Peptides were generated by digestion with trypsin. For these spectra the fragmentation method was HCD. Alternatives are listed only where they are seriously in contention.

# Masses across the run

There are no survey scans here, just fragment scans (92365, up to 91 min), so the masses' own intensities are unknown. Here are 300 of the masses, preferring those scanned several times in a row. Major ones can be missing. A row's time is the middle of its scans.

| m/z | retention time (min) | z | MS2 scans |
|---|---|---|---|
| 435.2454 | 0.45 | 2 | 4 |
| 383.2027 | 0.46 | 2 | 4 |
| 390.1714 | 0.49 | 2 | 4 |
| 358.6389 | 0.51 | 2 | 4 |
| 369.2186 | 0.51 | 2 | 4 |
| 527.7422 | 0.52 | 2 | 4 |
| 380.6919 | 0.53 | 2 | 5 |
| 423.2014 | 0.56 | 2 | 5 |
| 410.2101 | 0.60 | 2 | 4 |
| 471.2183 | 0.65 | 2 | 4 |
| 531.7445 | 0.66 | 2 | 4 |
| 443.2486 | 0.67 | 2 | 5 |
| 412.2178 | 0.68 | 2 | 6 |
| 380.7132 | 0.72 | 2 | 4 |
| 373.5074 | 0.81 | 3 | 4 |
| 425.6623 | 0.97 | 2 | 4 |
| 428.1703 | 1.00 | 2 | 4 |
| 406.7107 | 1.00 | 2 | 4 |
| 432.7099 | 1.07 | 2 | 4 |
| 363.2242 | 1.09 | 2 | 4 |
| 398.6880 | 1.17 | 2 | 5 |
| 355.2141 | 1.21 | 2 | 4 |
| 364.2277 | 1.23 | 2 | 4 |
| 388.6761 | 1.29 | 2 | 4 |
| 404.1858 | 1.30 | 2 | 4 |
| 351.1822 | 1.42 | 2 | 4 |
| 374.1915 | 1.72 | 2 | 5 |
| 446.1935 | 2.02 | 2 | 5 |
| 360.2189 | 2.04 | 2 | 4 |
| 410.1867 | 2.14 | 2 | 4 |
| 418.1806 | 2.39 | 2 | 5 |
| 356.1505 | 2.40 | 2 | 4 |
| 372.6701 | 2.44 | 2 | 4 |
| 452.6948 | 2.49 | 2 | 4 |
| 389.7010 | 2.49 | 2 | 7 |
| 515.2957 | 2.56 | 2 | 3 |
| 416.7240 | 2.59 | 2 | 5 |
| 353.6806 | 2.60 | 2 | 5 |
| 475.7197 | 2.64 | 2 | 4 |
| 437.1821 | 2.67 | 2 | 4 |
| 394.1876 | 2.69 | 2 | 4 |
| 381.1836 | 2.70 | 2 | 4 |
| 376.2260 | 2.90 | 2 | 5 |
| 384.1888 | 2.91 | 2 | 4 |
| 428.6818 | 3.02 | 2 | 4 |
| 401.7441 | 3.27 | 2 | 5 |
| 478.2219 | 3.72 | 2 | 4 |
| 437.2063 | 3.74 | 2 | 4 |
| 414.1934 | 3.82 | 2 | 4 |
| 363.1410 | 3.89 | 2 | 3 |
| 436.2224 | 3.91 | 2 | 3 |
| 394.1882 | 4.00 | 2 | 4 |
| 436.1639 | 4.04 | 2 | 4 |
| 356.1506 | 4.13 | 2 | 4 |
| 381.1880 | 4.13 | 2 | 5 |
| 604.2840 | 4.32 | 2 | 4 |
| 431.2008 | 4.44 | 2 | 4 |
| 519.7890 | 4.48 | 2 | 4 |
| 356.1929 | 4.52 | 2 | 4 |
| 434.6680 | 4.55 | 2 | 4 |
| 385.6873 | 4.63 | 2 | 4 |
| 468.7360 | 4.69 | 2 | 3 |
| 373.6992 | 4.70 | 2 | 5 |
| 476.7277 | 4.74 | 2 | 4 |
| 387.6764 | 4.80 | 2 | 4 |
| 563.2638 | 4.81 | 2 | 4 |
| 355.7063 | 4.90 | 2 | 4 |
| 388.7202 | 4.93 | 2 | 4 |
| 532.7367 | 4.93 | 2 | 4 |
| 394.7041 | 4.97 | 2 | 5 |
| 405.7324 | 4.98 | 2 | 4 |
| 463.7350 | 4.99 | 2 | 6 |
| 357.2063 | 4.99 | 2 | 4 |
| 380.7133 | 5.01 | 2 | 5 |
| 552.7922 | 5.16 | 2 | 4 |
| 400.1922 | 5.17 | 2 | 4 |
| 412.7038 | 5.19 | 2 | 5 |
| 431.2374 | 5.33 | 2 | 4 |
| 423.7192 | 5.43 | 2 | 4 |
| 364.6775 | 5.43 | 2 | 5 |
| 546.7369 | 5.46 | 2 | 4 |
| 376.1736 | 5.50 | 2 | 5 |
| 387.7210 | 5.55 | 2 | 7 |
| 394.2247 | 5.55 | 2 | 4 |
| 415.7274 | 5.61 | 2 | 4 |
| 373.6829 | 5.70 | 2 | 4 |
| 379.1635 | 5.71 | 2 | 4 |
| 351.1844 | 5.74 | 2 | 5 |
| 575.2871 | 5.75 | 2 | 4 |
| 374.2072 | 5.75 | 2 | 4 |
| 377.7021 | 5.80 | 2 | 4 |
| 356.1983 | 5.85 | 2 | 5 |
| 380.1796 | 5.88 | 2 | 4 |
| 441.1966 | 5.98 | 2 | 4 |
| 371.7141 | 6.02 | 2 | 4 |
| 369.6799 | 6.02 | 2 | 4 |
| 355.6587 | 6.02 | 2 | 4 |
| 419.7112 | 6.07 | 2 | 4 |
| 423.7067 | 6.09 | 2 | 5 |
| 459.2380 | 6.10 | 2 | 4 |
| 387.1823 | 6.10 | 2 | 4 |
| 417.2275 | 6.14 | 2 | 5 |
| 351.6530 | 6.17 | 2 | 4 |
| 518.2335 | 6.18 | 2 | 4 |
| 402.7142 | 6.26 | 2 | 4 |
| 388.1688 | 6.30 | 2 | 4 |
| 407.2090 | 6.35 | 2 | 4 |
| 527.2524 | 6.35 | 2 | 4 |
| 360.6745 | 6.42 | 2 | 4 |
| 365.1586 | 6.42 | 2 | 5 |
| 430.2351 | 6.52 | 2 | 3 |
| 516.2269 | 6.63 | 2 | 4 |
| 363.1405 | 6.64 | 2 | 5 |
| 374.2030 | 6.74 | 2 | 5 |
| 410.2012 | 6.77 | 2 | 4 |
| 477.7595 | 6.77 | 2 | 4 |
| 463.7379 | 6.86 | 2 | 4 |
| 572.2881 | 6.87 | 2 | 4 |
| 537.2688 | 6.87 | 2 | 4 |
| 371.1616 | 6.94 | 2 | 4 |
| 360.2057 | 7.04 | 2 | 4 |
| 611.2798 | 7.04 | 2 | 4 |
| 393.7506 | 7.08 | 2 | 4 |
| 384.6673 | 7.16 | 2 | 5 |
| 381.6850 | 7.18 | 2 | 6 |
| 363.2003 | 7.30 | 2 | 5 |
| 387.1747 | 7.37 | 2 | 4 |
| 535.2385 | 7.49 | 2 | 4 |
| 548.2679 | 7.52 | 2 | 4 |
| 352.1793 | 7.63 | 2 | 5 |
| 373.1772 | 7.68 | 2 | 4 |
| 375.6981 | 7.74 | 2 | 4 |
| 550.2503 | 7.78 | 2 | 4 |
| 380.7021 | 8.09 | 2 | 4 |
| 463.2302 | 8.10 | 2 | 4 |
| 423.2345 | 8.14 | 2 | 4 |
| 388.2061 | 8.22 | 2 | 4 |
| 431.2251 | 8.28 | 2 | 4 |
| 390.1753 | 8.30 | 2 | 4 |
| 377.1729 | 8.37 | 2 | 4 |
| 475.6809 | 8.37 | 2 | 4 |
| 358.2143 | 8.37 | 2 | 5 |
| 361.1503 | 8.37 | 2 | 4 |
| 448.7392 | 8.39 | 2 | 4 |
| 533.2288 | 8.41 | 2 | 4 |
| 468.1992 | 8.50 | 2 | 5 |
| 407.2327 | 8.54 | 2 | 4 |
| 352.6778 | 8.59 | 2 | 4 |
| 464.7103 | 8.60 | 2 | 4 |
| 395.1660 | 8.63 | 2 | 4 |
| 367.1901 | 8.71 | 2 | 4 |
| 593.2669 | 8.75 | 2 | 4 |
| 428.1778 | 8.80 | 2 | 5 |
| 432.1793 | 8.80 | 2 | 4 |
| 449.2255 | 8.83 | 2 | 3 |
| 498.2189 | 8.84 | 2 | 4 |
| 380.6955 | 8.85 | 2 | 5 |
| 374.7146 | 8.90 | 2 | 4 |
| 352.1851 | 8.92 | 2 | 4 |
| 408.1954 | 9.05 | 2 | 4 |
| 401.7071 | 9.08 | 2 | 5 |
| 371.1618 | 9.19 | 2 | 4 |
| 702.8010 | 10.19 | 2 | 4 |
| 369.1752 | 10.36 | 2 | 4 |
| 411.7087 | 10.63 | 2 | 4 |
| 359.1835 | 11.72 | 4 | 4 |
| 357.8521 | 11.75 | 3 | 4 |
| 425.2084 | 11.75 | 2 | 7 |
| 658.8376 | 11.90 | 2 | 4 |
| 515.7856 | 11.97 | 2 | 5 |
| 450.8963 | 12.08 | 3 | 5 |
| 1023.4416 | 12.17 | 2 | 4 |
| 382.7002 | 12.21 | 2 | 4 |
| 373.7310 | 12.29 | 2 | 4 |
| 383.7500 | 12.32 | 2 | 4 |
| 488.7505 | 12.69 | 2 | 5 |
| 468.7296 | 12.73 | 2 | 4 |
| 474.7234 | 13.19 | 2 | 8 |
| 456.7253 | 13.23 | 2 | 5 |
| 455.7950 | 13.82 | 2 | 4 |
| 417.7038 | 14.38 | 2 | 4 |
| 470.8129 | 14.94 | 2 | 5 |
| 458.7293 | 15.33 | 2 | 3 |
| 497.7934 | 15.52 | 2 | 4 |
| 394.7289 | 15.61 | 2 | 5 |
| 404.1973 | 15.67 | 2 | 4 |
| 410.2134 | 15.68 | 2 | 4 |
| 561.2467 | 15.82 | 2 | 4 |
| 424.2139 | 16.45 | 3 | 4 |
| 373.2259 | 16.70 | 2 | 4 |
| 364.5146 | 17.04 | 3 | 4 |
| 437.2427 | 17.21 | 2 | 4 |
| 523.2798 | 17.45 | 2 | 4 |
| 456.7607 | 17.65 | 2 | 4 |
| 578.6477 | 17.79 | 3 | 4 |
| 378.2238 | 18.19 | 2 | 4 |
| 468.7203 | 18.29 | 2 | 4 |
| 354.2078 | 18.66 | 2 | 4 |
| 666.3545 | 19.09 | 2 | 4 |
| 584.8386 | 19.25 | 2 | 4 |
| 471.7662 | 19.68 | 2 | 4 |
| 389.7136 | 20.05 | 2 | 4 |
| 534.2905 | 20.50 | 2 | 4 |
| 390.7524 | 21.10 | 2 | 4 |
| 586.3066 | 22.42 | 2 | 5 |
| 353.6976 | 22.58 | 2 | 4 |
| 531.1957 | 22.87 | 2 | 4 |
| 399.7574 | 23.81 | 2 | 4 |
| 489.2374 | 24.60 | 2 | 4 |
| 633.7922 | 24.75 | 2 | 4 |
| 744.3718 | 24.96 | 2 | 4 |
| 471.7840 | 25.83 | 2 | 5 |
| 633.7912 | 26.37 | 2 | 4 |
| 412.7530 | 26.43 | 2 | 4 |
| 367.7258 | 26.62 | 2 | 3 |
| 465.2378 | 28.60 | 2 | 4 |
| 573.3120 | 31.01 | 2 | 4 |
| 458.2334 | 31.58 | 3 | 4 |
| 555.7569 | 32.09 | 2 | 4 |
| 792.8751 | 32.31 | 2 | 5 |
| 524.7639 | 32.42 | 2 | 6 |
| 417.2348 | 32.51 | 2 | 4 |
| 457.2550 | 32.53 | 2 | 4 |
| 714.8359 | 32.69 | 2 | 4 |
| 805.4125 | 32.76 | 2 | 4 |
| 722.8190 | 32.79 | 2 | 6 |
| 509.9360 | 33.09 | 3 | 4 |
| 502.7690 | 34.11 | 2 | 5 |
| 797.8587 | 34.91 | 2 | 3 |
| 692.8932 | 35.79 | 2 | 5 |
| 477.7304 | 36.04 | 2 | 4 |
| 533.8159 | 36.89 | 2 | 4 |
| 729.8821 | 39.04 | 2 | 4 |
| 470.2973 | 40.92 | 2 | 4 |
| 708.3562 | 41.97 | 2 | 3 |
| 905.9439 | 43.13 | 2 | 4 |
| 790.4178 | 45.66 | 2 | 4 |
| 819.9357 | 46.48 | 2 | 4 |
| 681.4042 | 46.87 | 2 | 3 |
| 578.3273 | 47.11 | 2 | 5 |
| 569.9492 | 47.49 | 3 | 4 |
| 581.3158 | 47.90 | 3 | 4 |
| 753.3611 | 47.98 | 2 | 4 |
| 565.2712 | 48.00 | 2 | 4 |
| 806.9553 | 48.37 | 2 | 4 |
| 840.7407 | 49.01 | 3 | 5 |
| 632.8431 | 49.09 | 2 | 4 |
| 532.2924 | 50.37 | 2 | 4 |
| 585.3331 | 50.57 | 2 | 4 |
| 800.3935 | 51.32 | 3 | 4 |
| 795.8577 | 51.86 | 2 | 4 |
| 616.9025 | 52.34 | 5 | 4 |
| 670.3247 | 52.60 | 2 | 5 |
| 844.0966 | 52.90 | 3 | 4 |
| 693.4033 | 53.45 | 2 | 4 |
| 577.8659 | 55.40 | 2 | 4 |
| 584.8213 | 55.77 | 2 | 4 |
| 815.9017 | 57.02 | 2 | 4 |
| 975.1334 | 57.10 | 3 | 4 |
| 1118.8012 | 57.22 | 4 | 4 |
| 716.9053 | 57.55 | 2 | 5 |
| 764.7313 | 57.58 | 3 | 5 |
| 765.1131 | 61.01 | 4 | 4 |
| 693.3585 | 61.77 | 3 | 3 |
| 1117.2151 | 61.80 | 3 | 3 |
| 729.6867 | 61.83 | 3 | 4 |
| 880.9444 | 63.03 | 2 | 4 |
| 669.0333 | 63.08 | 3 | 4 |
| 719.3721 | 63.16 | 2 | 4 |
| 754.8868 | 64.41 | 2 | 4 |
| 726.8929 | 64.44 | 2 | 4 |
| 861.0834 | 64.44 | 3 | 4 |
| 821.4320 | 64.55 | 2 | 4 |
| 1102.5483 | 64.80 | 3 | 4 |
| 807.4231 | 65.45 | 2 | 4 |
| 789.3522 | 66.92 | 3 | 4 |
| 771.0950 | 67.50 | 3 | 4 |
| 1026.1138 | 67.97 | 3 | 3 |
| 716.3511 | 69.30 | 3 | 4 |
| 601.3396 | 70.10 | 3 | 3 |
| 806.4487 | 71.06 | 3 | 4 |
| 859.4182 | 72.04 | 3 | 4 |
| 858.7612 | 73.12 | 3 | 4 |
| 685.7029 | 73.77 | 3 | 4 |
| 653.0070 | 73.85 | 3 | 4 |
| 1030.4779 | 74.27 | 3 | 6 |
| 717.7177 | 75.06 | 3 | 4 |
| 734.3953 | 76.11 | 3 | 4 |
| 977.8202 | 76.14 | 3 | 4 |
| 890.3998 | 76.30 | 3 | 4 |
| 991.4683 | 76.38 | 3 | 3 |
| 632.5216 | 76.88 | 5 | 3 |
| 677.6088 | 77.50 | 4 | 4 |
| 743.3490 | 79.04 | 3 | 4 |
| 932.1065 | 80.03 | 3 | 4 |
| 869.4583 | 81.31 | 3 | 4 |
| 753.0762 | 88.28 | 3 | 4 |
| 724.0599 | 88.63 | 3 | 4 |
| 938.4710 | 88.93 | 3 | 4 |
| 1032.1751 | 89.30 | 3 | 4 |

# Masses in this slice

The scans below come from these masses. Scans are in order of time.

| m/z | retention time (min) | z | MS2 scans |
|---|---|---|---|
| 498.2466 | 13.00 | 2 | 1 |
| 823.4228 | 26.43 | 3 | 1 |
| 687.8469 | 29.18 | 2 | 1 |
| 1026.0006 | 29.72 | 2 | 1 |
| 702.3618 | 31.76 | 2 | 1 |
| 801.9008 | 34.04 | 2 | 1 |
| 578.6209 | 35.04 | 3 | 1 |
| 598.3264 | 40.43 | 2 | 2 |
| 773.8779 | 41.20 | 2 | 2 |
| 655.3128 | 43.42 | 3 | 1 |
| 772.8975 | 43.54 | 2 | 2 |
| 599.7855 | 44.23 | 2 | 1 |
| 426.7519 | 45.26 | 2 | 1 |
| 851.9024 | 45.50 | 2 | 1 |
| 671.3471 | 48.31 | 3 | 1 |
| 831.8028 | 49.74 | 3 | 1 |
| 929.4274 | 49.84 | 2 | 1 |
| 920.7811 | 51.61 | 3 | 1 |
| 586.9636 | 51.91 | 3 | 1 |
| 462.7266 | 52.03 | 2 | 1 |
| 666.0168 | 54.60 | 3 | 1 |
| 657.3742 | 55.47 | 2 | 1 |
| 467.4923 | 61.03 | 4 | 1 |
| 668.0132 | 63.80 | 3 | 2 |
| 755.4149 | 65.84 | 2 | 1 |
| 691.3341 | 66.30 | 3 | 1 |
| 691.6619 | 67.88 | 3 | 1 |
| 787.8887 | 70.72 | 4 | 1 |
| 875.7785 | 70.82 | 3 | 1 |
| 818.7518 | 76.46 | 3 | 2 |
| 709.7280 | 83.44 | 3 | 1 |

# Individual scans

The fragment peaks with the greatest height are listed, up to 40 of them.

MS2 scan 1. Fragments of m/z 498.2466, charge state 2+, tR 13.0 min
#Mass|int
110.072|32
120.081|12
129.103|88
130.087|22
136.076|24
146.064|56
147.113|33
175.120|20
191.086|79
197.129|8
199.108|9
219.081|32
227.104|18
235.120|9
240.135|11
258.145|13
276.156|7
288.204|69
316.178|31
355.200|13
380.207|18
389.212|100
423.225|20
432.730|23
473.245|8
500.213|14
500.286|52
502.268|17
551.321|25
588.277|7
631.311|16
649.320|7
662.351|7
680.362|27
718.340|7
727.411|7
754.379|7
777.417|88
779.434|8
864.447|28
Top candidate: MSPEKFEK 99%
Assigned peaks: imm. F 120.08 | y1-H2O 129.10 | y1-NH3 130.09 | y1 147.11 | a2 191.09 | PE-CO internal 199.11 | b2 219.08 | PE internal 227.10 | y2-H2O 258.15 | y2 276.16 | PEK internal 355.20 | y6-H2O++ 380.21 | y6++ 389.21 | y3 423.23 | y7++ 432.73 | PEKF internal 502.27 | y4 551.32 | PEKFE internal 631.31 | y5-H2O 662.35 | y5 680.36 | y6 777.42 | y7 864.45

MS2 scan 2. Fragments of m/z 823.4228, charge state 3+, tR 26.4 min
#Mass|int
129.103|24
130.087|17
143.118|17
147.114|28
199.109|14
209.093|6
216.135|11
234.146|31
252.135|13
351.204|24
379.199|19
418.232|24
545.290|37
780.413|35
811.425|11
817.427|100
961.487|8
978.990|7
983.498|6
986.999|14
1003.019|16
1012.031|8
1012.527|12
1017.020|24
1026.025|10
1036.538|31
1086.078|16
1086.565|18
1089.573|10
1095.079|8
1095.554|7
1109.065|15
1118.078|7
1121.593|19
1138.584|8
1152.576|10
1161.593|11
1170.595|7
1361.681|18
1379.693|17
Top candidate: EPAVVQRPNVSSDAPRPSYPSSK 90%
Assigned peaks: y1-H2O 129.10 | y1-NH3 130.09 | y1 147.11 | a2 199.11 | b2-H2O 209.09 | y2-H2O 216.14 | y2 234.15 | b4-H2O 379.20 | y4 418.23 | y10++ 545.29 | y22+++ 780.41 | prec-H2O+++ 817.43 | y18++ 987.00 | b19-H2O++ 1017.02 | b19++ 1026.03 | y19++ 1036.54 | y20++ 1086.08 | y10 1089.57 | b21-H2O++ 1109.07 | b21++ 1118.08 | y21++ 1121.59 | b22-H2O++ 1152.58 | b22++ 1161.59 | b13-H2O 1361.68 | b13 1379.69

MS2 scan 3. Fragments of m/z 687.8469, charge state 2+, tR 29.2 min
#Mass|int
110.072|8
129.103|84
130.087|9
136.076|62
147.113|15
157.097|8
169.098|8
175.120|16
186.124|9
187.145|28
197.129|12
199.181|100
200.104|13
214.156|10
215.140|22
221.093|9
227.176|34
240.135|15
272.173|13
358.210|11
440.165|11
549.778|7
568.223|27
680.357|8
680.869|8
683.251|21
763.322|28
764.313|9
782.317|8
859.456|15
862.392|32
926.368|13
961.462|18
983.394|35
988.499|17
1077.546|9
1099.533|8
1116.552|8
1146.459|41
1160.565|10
Top candidate: TLAQVVGSEDEAR 90%
Assigned peaks: y1 175.12 | a2 187.15 | b2-H2O 197.13 | b2 215.14 | y7 763.32 | y8 862.39 | y9 961.46 | y11 1160.57

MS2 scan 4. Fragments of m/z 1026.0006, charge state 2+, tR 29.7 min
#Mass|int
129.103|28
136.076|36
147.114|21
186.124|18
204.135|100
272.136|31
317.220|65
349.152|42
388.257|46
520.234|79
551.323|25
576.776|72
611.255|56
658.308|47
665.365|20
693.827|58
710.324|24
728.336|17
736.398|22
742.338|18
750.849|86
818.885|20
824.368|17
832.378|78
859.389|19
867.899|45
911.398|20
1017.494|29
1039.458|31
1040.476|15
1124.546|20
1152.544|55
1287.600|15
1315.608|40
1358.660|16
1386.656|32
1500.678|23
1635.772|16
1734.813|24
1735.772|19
Top candidate: RDHSDVSNQLYANYAIGK 99%
Assigned peaks: y1-H2O 129.10 | imm. Y 136.08 | y1 147.11 | y2-H2O 186.12 | y2 204.14 | b2 272.14 | y3 317.22 | YAN internal 349.15 | y4 388.26 | b9++ 520.23 | y5 551.32 | b10++ 576.78 | b5 611.26 | b11++ 658.31 | y6 665.37 | b12++ 693.83 | b6 710.32 | y7 736.40 | b13-NH3++ 742.34 | b13++ 750.85 | b14++ 832.38 | b15-NH3++ 859.39 | b15++ 867.90 | b8 911.40 | prec-NH3++ 1017.49 | b9 1039.46 | a10 1124.55 | b10 1152.54 | b11 1315.61 | b12 1386.66 | b13 1500.68

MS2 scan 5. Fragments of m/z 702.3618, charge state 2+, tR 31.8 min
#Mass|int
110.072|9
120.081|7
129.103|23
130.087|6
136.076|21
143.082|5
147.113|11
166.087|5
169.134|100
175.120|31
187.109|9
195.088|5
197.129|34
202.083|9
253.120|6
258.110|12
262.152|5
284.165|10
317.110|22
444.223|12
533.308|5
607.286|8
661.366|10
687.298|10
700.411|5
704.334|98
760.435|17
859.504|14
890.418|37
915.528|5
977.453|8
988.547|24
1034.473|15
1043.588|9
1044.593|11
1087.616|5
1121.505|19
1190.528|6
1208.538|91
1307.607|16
Top candidate: SNDVEVVQSTGLR 99%
Assigned peaks: y1 175.12 | b2 202.08 | b3 317.11 | y5 533.31 | y6 661.37 | y7 760.44 | y8 859.50 | y9 988.55 | y10 1087.62

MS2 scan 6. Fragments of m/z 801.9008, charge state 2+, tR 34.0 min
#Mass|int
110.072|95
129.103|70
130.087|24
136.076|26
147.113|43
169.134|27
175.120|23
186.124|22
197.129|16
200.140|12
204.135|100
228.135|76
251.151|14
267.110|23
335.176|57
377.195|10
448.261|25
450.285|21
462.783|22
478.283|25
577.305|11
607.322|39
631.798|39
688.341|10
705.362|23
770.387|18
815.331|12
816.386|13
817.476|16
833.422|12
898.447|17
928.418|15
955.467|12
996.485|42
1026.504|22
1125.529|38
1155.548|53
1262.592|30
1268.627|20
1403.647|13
Top candidate: LNIHEYQGAELMGK 99%
Assigned peaks: imm. H 110.07 | y1-H2O 129.10 | y1-NH3 130.09 | imm. Y 136.08 | y1 147.11 | y2-H2O 186.12 | a2 200.14 | y2 204.14 | b2 228.14 | IH internal 251.15 | HE internal 267.11 | y3 335.18 | y4 448.26 | a4 450.29 | b4 478.28 | y5 577.31 | b5 607.32 | y11++ 631.80 | y12++ 688.34 | y7 705.36 | b6 770.39 | y8 833.42 | b7 898.45 | b8 955.47 | y9 996.49 | b9 1026.50 | y10 1125.53 | b10 1155.55 | y11 1262.59 | b11 1268.63

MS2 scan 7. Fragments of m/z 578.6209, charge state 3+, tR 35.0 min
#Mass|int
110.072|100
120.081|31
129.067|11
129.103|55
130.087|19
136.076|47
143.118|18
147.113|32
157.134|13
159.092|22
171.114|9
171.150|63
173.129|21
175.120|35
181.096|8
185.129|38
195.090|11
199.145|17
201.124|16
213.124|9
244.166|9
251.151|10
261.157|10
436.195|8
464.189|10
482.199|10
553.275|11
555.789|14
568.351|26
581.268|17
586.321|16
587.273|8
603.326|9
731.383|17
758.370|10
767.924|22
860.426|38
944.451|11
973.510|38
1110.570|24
Top candidate: none found

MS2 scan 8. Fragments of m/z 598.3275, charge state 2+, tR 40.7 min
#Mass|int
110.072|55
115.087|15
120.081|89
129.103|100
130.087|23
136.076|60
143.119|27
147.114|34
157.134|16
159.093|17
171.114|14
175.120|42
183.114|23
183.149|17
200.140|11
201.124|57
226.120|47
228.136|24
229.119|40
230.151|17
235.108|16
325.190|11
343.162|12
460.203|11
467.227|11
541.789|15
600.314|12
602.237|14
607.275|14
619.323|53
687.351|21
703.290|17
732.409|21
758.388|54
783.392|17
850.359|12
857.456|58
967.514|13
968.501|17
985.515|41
Top candidate: LPQVASYVYR 99%
Assigned peaks: imm. Y 136.08 | y1 175.12 | a2 183.15 | PQV internal 325.19 | y9++ 541.79 | y4 600.31 | y5 687.35 | y6 758.39 | y7 857.46 | y8 985.52

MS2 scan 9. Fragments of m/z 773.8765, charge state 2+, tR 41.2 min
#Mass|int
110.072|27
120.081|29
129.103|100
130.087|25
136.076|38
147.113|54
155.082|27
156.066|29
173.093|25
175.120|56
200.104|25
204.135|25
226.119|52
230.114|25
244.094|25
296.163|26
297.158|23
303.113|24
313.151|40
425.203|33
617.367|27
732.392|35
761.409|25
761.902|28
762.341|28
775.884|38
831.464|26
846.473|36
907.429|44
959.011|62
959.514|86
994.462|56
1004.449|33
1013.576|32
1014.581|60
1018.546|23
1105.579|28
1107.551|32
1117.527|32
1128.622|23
Top candidate: GSVSVLNQWENEGK 90%
Assigned peaks: y1-H2O 129.10 | y1-NH3 130.09 | y1 147.11 | y2 204.14 | b3-H2O 226.12 | b4-H2O 313.15 | y6 762.34 | y8 1004.45 | y9 1117.53

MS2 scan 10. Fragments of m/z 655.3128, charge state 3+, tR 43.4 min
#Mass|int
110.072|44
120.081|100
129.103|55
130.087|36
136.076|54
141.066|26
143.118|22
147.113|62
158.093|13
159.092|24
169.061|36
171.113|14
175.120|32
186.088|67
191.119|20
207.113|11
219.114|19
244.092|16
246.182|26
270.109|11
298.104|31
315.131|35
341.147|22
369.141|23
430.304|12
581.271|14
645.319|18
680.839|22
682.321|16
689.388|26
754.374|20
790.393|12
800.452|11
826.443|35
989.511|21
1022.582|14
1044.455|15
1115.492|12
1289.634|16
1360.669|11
Top candidate: ANEAAFAGGWYHSGDLAVK 99%
Assigned peaks: imm. H 110.07 | imm. F 120.08 | y1-H2O 129.10 | y1-NH3 130.09 | imm. Y 136.08 | AV-CO internal 143.12 | y1 147.11 | a2 158.09 | imm. W 159.09 | b2-NH3 169.06 | AV internal 171.11 | b2 186.09 | AF-CO internal 191.12 | AF internal 219.11 | NE internal 244.09 | y2 246.18 | b3-NH3 298.10 | b3 315.13 | b4-NH3 369.14 | y4 430.30 | y12++ 645.32 | y13++ 680.84 | y7 689.39 | y14++ 754.37 | y8 826.44 | y9 989.51 | y12 1289.63 | y13 1360.67

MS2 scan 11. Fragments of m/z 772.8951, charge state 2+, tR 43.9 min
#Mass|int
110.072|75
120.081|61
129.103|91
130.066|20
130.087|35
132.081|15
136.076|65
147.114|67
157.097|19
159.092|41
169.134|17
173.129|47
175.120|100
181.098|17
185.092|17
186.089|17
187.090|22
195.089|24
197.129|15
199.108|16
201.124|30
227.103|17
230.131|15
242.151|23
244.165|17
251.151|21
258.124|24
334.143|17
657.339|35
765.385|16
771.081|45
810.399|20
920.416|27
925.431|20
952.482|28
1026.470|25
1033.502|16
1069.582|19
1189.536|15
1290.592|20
Top candidate: unknown

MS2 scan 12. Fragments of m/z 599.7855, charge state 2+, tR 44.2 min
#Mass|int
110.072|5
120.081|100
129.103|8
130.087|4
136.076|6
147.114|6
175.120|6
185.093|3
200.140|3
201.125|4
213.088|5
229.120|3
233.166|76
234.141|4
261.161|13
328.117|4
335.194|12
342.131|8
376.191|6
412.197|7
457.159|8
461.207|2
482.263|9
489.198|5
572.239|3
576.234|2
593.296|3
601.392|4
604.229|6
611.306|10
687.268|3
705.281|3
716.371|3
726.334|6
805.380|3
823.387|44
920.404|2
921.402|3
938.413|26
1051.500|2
Top candidate: FIDPDEFTSK 99%
Assigned peaks: imm. F 120.08 | y1-H2O 129.10 | y1-NH3 130.09 | y1 147.11 | DP-CO internal 185.09 | ID-CO internal 201.13 | DP internal 213.09 | ID internal 229.12 | a2 233.17 | b2 261.16 | DPD internal 328.12 | y3 335.19 | PDE internal 342.13 | b3 376.19 | y7++ 412.20 | DPDE internal 457.16 | y4 482.26 | PDEF internal 489.20 | y5-H2O 593.30 | y5 611.31 | y6 726.33 | y7-H2O 805.38 | y7 823.39 | y8-H2O 920.40 | y8-H2O isotope 921.40 | y8 938.41 | y9 1051.50

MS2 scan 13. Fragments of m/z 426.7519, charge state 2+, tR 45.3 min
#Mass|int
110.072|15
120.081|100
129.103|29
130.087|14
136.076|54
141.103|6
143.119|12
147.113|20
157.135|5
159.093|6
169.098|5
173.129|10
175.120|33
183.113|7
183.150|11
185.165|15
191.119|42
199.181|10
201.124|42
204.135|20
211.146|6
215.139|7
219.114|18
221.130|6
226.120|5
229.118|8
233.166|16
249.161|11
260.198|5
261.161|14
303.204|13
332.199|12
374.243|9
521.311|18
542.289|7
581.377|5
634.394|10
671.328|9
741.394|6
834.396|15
Top candidate: AFIFAVGK 99%
Assigned peaks: imm. F 120.08 | y1-H2O 129.10 | y1-NH3 130.09 | y1 147.11 | a2 191.12 | y2 204.14 | b2 219.11 | y5++ 261.16 | y3 303.20 | b3 332.20 | y4 374.24 | y5 521.31 | y6 634.39

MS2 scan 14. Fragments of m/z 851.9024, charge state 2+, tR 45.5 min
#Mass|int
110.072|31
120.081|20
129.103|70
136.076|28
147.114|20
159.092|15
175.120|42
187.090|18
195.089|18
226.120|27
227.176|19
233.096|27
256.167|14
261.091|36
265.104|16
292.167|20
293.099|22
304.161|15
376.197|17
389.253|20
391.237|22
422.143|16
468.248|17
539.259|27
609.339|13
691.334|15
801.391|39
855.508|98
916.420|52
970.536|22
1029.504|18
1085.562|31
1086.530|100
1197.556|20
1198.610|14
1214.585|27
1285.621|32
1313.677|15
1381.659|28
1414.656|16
Top candidate: MEEDLDDPQQITIR 99%
Assigned peaks: y1 175.12 | a2 233.10 | b2 261.09 | y3 389.25 | y7 855.51 | y8 970.54 | y9 1085.56 | y11 1313.68

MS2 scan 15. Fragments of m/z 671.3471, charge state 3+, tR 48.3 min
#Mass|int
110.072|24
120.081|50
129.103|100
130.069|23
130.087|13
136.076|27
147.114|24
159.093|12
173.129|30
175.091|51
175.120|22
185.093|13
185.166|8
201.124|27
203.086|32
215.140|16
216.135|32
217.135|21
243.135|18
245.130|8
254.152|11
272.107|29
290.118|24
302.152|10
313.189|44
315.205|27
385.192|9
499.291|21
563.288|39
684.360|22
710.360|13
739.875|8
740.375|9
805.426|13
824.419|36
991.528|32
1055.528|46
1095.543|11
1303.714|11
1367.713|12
Top candidate: MASILEPSKPTFFPAM[Oxidation]TK 90%
Assigned peaks: imm. F 120.08 | y1-H2O 129.10 | y1-NH3 130.09 | y1 147.11 | SI-CO internal 173.13 | a2 175.09 | PS internal 185.09 | SI internal 201.12 | b2 203.09 | LE-CO internal 215.14 | SK internal 216.14 | FP-CO internal 217.14 | LE internal 243.14 | FP internal 245.13 | b3-H2O 272.11 | b3 290.12 | PSK internal 313.19 | b4-H2O 385.19 | y5-CH4SO 499.29 | y5 563.29 | y12++ 684.36 | y6 710.36 | y13-H2O++ 739.88 | y13-H2O++ isotope 740.38 | y14++ 805.43 | y9-CH4SO 991.53 | y9 1055.53 | y12-CH4SO 1303.71 | y12 1367.71

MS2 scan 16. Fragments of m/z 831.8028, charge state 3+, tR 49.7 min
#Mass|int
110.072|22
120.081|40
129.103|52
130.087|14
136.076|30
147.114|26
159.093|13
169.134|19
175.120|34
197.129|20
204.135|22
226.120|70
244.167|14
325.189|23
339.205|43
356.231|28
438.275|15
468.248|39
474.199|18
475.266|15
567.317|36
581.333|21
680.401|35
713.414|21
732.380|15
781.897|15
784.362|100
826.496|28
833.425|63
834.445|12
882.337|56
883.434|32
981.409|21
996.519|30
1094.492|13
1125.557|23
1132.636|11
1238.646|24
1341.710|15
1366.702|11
Top candidate: RQPALFIINVNSGEVRPVEGIGK 60%; or anything else 40%
Assigned peaks: imm. F 120.08 | y1-H2O 129.10 | y1-NH3 130.09 | y1 147.11 | y2 204.14 | y4-H2O 356.23 | b6 713.41 | b7 826.50 | y13 1341.71

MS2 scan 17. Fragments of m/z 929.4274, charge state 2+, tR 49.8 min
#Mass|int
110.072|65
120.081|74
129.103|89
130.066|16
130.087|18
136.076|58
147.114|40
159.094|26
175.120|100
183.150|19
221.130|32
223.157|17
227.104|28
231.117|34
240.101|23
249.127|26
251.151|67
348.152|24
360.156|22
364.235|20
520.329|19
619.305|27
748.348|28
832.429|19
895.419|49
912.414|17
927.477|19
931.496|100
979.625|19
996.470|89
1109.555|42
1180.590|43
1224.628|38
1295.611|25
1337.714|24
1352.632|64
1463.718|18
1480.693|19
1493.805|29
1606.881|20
Top candidate: FTEQGDAITFESEIDR 85%; or anything else 15%
Assigned peaks: imm. F 120.08 | y1 175.12 | a2 221.13 | b2 249.13 | b3-H2O 360.16 | y5 619.31 | y6 748.35 | y7 895.42 | y8 996.47 | y9 1109.56 | y10 1180.59 | y11 1295.61 | y12 1352.63 | y13 1480.69

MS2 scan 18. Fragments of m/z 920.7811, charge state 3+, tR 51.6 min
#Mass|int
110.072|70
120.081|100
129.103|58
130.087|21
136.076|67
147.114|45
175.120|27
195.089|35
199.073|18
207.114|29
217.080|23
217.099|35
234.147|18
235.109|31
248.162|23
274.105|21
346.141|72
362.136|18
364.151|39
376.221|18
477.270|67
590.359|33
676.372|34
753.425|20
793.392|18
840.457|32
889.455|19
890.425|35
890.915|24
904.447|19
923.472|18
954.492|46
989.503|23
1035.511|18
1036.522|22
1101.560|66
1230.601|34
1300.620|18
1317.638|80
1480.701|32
Top candidate: SEGFNTFSLGDALGVTQHHDAVTGTAK 90%
Assigned peaks: imm. H 110.07 | imm. F 120.08 | y1-H2O 129.10 | y1-NH3 130.09 | y1 147.11 | b2-H2O 199.07 | b2 217.08 | b3 274.11 | y4 376.22 | y5 477.27 | y18++ 889.46 | y20++ 989.50 | y10 1036.52

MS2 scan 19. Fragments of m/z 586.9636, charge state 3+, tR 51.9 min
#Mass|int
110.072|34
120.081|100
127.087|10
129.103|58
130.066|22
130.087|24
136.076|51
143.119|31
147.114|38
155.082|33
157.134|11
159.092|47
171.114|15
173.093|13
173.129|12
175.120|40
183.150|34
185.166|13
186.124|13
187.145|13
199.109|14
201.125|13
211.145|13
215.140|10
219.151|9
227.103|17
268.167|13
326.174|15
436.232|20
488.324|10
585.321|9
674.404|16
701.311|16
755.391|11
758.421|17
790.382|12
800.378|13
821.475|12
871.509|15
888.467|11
Top candidate: ATIPLDMESDAHFLAK 60%; or anything else 40%
Assigned peaks: imm. H 110.07 | imm. F 120.08 | y1-H2O 129.10 | y1-NH3 130.09 | y1 147.11 | b2-H2O 155.08 | b2 173.09 | y2-NH3 201.13 | b3-H2O 268.17 | PLD internal 326.17 | y8 888.47

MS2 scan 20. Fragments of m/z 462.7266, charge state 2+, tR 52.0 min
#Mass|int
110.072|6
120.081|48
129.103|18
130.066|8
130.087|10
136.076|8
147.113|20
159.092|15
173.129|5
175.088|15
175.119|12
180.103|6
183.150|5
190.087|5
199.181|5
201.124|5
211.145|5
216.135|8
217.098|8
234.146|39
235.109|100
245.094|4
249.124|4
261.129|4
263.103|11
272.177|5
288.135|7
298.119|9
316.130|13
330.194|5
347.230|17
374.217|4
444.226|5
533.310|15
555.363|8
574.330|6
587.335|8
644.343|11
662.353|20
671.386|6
Top candidate: DFEWLSK 99%
Assigned peaks: imm. F 120.08 | y1-H2O 129.10 | y1-NH3 130.09 | y1 147.11 | imm. W 159.09 | LS-CO internal 173.13 | LS internal 201.12 | y2-H2O 216.14 | y2 234.15 | a2 235.11 | b2-H2O 245.09 | b2 263.10 | EW-CO internal 288.14 | EW-H2O internal 298.12 | EW internal 316.13 | y3 347.23 | y4 533.31 | y5-H2O 644.34 | y5 662.35

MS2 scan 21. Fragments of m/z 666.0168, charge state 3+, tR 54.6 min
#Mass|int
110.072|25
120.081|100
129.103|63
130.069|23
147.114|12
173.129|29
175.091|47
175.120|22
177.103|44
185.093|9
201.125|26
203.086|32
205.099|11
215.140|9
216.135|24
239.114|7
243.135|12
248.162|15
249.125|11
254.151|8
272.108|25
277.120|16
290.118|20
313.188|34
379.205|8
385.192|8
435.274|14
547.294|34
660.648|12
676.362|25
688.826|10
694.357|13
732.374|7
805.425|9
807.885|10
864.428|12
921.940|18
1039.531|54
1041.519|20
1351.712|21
Compared with scan 15, the neutral mass is about 15.99 Da lighter. Shared peaks include that scan's b2, b3 and y1. Moved by the same mass, divided by the ion's charge: scan 15's y5 to 547.29, y6 to 694.36, y9 to 1039.53, y12 to 1351.71, y12++ to 676.36.
Top candidate: MASILEPSKPTFFPAMTK 99%
Assigned peaks: imm. F 120.08 | y1-H2O 129.10 | y1 147.11 | SI-CO internal 173.13 | a2 175.09 | PS internal 185.09 | SI internal 201.13 | b2 203.09 | LE-CO internal 215.14 | SK internal 216.14 | LE internal 243.14 | y2 248.16 | TF internal 249.13 | b3-H2O 272.11 | b3 290.12 | PSK internal 313.19 | y3 379.21 | b4-H2O 385.19 | y5 547.29 | y12++ 676.36 | y6 694.36 | y13-NH3++ 732.37 | y9 1039.53 | y12 1351.71

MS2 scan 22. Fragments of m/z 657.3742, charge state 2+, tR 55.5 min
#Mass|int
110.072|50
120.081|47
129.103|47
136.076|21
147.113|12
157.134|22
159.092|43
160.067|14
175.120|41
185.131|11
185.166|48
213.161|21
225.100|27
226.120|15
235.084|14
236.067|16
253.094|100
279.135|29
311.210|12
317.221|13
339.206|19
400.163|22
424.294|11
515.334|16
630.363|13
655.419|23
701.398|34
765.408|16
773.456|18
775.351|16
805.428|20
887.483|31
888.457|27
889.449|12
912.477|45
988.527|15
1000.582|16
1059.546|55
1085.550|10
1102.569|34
Top candidate: ALEGGLGVSLLER 55%; or anything else 45%
Assigned peaks: a2 157.13 | y1 175.12 | b2 185.13 | y7 773.46 | y10 1000.58

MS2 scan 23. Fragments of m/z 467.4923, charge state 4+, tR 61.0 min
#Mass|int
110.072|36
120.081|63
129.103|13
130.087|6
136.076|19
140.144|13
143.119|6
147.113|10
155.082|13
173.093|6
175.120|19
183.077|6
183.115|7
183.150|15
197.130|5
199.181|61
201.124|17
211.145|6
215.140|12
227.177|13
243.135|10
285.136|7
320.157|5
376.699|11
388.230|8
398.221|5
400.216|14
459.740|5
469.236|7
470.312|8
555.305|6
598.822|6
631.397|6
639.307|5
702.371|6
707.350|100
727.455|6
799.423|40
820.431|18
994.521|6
Top candidate: EADLLELFHPFGHVSR 40%; or anything else 60%
Assigned peaks: imm. H 110.07 | imm. F 120.08 | a2 173.09 | y1 175.12 | b2-H2O 183.08 | LFH internal 398.22 | y7++ 400.22 | y8-H2O++ 459.74 | y5 555.31 | y10++ 598.82 | y6 702.37 | y7 799.42

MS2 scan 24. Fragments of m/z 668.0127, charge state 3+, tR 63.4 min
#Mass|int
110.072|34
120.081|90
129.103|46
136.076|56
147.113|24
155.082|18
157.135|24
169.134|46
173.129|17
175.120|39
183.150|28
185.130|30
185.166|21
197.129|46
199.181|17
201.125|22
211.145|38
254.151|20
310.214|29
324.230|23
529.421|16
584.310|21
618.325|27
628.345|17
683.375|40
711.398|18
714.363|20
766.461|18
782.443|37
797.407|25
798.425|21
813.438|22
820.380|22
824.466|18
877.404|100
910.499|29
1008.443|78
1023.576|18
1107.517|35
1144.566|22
Top candidate: IAAAADAVVLVMGSDQSVER 99%
Assigned peaks: a2 157.14 | y1 175.12 | b2 185.13 | b7 584.31 | y5 618.33 | b8 683.38 | b9 782.44 | y7 820.38 | y8 877.40 | y9 1008.44 | y10 1107.52

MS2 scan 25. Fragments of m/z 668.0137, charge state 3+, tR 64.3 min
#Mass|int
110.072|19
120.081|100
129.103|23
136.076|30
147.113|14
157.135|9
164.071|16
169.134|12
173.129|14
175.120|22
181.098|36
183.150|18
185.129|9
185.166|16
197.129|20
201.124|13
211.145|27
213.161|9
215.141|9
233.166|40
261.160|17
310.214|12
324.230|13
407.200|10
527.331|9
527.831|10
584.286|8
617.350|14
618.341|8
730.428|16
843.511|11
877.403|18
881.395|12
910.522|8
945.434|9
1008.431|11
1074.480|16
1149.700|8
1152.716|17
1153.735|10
The same precursor as scan 24. Shared peaks include that scan's b2, y1, y8 and y9.
Top candidate: IAAAADAVVLVMGSDQSVER 60%; or anything else 40%
Assigned peaks: a2 157.14 | y1 175.12 | b2 185.13 | y8 877.40 | y9 1008.43

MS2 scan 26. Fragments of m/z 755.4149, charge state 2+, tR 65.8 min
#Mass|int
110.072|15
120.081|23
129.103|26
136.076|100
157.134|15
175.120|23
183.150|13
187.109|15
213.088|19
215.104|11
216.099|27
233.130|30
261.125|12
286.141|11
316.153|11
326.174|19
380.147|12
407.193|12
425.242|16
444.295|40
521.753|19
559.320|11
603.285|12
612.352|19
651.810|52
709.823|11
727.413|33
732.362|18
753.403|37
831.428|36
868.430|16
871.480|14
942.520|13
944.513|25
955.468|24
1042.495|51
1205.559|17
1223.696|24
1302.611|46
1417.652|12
Top candidate: SGAAPLAAHVEAFLR 75%; or anything else 25%
Assigned peaks: imm. H 110.07 | imm. F 120.08 | y1 175.12 | b3 216.10 | y11++ 612.35 | y7 871.48 | y8 942.52 | y11 1223.70

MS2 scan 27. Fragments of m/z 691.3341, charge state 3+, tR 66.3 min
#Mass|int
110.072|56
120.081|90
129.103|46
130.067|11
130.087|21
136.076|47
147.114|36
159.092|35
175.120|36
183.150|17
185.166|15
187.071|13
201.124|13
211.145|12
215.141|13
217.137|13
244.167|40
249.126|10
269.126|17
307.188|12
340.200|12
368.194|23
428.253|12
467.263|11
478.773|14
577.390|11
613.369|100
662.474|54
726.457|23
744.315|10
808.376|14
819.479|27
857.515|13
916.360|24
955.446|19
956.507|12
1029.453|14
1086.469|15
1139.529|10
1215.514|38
Top candidate: DGWFHTGDIGEMLPNGVVK 90%
Assigned peaks: imm. H 110.07 | imm. F 120.08 | y1-H2O 129.10 | y1-NH3 130.09 | y1 147.11 | imm. W 159.09 | LP-CO internal 183.15 | GE internal 187.07 | LP internal 211.15 | PNG internal 269.13 | y6++ 307.19 | PNGV internal 368.19 | PNGVV internal 467.26 | y6 613.37 | y7 726.46 | b6 744.32 | b8 916.36 | b9 1029.45 | b10 1086.47 | b11 1215.51

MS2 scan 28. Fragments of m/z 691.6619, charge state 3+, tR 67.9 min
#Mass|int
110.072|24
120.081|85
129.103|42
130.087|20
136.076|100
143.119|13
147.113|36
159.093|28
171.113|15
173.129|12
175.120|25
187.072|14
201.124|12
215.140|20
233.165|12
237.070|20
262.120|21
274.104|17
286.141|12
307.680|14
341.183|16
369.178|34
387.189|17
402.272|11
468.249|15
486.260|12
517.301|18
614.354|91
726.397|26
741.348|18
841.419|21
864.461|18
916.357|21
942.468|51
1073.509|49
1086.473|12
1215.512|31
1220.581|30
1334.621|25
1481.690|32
Against scan 27, the neutral mass is about 0.98 Da heavier. The peaks in common include scan 27's b8, b10, b11 and y1. Shifted by that mass, divided by the ion's charge: scan 27's y6 to 614.35, y6++ to 307.68.
Top candidate: DGWFHTGDIGEMLPN[Deamidated]GVVK 90%
Assigned peaks: imm. H 110.07 | imm. F 120.08 | y1-H2O 129.10 | y1-NH3 130.09 | IG-CO internal 143.12 | y1 147.11 | imm. W 159.09 | IG internal 171.11 | y3++ 173.13 | GE internal 187.07 | TGD internal 274.10 | GDI internal 286.14 | y6++ 307.68 | PN[Deamidated]GV internal 369.18 | TGDI internal 387.19 | y4 402.27 | PN[Deamidated]GVV internal 468.25 | y5 517.30 | y6 614.35 | b8 916.36 | b10 1086.47 | b11 1215.51

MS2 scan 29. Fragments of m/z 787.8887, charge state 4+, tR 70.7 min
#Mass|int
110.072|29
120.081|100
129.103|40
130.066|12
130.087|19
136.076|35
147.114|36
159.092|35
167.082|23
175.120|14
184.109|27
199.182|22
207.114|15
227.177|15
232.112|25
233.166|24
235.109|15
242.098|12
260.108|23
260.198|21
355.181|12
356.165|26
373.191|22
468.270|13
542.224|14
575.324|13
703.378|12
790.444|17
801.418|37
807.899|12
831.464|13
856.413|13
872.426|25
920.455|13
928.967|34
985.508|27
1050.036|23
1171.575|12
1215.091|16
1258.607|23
Top candidate: QMLLFSSDQELLEYVREEHPEWEIK 99%
Assigned peaks: imm. H 110.07 | imm. F 120.08 | y1-H2O 129.10 | y1-NH3 130.09 | imm. Y 136.08 | y1 147.11 | imm. W 159.09 | LL-CO internal 199.18 | FS-CO internal 207.11 | LL internal 227.18 | a2 232.11 | FS internal 235.11 | b2-H2O 242.10 | b2 260.11 | y2 260.20 | b3-H2O 355.18 | b3-NH3 356.17 | b3 373.19 | b4-H2O 468.27 | PEWE internal 542.22 | y4 575.32 | y6 801.42 | y12++ 807.90 | y13++ 872.43 | y14++ 928.97 | y15++ 985.51 | y16++ 1050.04 | y18++ 1171.58 | y19++ 1215.09 | y20++ 1258.61

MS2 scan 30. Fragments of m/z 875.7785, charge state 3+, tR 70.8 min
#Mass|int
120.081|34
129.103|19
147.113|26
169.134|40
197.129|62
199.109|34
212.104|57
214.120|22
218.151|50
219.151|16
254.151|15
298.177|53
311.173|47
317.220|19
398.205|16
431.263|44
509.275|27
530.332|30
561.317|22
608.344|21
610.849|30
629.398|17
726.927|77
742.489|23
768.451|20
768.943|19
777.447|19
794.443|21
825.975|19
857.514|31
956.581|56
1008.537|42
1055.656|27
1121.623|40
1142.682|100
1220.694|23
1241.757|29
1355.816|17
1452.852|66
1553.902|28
Top candidate: VFTQPHYLQNFVQATFNALGSDK 30%; or MAHEAEEEANKRVASAITQIEVAK 10%; or anything else 60%
Different peptides fit this precursor.
Assigned peaks (first sequence): imm. F 120.08 | y1-H2O 129.10 | y1 147.11 | a2 219.15
Likely interfering peptide: VPTPNVSVVDLVVNVAK/2 at m/z 875.51, with b2 197.13 | y2 218.15 | b3 298.18 | y3 317.22 | y4 431.26 | b5 509.28 | y5 530.33 | b6 608.34 | y6 629.40 | b8 794.44 | y8 857.51 | y9 956.58 | b10 1008.54 | b11 1121.62 | y11 1142.68 | b12 1220.69 | y14 1452.85

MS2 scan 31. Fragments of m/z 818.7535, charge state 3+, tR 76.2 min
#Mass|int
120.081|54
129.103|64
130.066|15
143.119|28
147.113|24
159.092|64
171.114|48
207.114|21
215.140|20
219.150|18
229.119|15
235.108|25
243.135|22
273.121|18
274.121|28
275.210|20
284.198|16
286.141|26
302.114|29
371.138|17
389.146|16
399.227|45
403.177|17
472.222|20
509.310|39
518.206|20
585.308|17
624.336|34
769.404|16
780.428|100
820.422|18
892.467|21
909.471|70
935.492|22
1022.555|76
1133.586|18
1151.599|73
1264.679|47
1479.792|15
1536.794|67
Top candidate: LGIDWSFVGSQLELEGVDSFKK 99%
Assigned peaks: imm. F 120.08 | y1-H2O 129.10 | a2 143.12 | y1 147.11 | imm. W 159.09 | b2 171.11 | SF-CO internal 207.11 | LE-CO internal 215.14 | ID internal 229.12 | SF internal 235.11 | LE internal 243.14 | GSQ internal 273.12 | WS internal 274.12 | y2 275.21 | b3 284.20 | GID internal 286.14 | DW internal 302.11 | DWS-H2O internal 371.14 | DWS internal 389.15 | b4 399.23 | GIDW internal 472.22 | y4 509.31 | b5 585.31 | y5 624.34 | y7 780.43 | y8 909.47 | y17++ 935.49 | y9 1022.56 | y10-H2O 1133.59 | y10 1151.60 | y11 1264.68 | y13 1479.79 | y14 1536.79

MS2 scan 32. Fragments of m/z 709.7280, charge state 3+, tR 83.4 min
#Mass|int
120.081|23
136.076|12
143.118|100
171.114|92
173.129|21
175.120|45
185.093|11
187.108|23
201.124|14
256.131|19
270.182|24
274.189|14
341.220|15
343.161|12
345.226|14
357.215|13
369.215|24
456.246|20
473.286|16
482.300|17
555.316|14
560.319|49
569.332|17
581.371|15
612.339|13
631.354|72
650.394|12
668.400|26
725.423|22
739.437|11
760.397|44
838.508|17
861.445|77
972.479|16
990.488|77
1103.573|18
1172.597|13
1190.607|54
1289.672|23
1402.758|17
Top candidate: AVVSPSAILVSIETEASQAVR 99%
Assigned peaks: a2 143.12 | b2 171.11 | SI-CO internal 173.13 | y1 175.12 | SP internal 185.09 | VS internal 187.11 | SI internal 201.12 | PSA internal 256.13 | b3 270.18 | y2 274.19 | SPSA internal 343.16 | y3 345.23 | b4 357.22 | PSAI internal 369.22 | y4 473.29 | PSAIL internal 482.30 | y5 560.32 | PSAILV internal 581.37 | b7 612.34 | y6 631.35 | b8 725.42 | y7 760.40 | b9 838.51 | y8 861.45 | y9-H2O 972.48 | y9 990.49 | y10 1103.57 | y11-H2O 1172.60 | y11 1190.61 | y12 1289.67 | y13 1402.76

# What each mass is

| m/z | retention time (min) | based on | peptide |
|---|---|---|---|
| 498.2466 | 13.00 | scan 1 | MSPEKFEK |
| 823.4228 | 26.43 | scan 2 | EPAVVQRPNVSSDAPRPSYPSSK |
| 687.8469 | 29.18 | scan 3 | TLAQVVGSEDEAR |
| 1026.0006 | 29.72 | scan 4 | RDHSDVSNQLYANYAIGK |
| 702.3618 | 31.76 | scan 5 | SNDVEVVQSTGLR |
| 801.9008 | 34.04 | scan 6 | LNIHEYQGAELMGK |
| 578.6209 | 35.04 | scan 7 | not assigned |
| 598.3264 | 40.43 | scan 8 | LPQVASYVYR |
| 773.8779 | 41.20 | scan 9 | GSVSVLNQWENEGK |
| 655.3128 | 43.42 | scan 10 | ANEAAFAGGWYHSGDLAVK |
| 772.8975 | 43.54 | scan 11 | not assigned |
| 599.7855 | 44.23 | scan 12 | FIDPDEFTSK |
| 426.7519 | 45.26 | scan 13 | AFIFAVGK |
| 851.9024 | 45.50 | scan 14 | MEEDLDDPQQITIR |
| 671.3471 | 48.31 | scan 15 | MASILEPSKPTFFPAM[Oxidation]TK |
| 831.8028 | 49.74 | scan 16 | RQPALFIINVNSGEVRPVEGIGK (uncertain) |
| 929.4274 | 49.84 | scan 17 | FTEQGDAITFESEIDR |
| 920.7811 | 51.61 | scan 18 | SEGFNTFSLGDALGVTQHHDAVTGTAK |
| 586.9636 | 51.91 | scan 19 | ATIPLDMESDAHFLAK (uncertain) |
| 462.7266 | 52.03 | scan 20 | DFEWLSK |
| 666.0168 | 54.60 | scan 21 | MASILEPSKPTFFPAMTK |
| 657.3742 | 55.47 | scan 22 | ALEGGLGVSLLER (uncertain) |
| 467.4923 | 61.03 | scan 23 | EADLLELFHPFGHVSR (only a guess) |
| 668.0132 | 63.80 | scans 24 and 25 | IAAAADAVVLVMGSDQSVER |
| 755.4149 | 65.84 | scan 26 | SGAAPLAAHVEAFLR (uncertain) |
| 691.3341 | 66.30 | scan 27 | DGWFHTGDIGEMLPNGVVK |
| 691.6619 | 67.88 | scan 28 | DGWFHTGDIGEMLPN[Deamidated]GVVK |
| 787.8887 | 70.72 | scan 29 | QMLLFSSDQELLEYVREEHPEWEIK |
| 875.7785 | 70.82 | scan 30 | VFTQPHYLQNFVQATFNALGSDK (only a guess) |
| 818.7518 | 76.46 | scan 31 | LGIDWSFVGSQLELEGVDSFKK |
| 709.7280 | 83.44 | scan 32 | AVVSPSAILVSIETEASQAVR |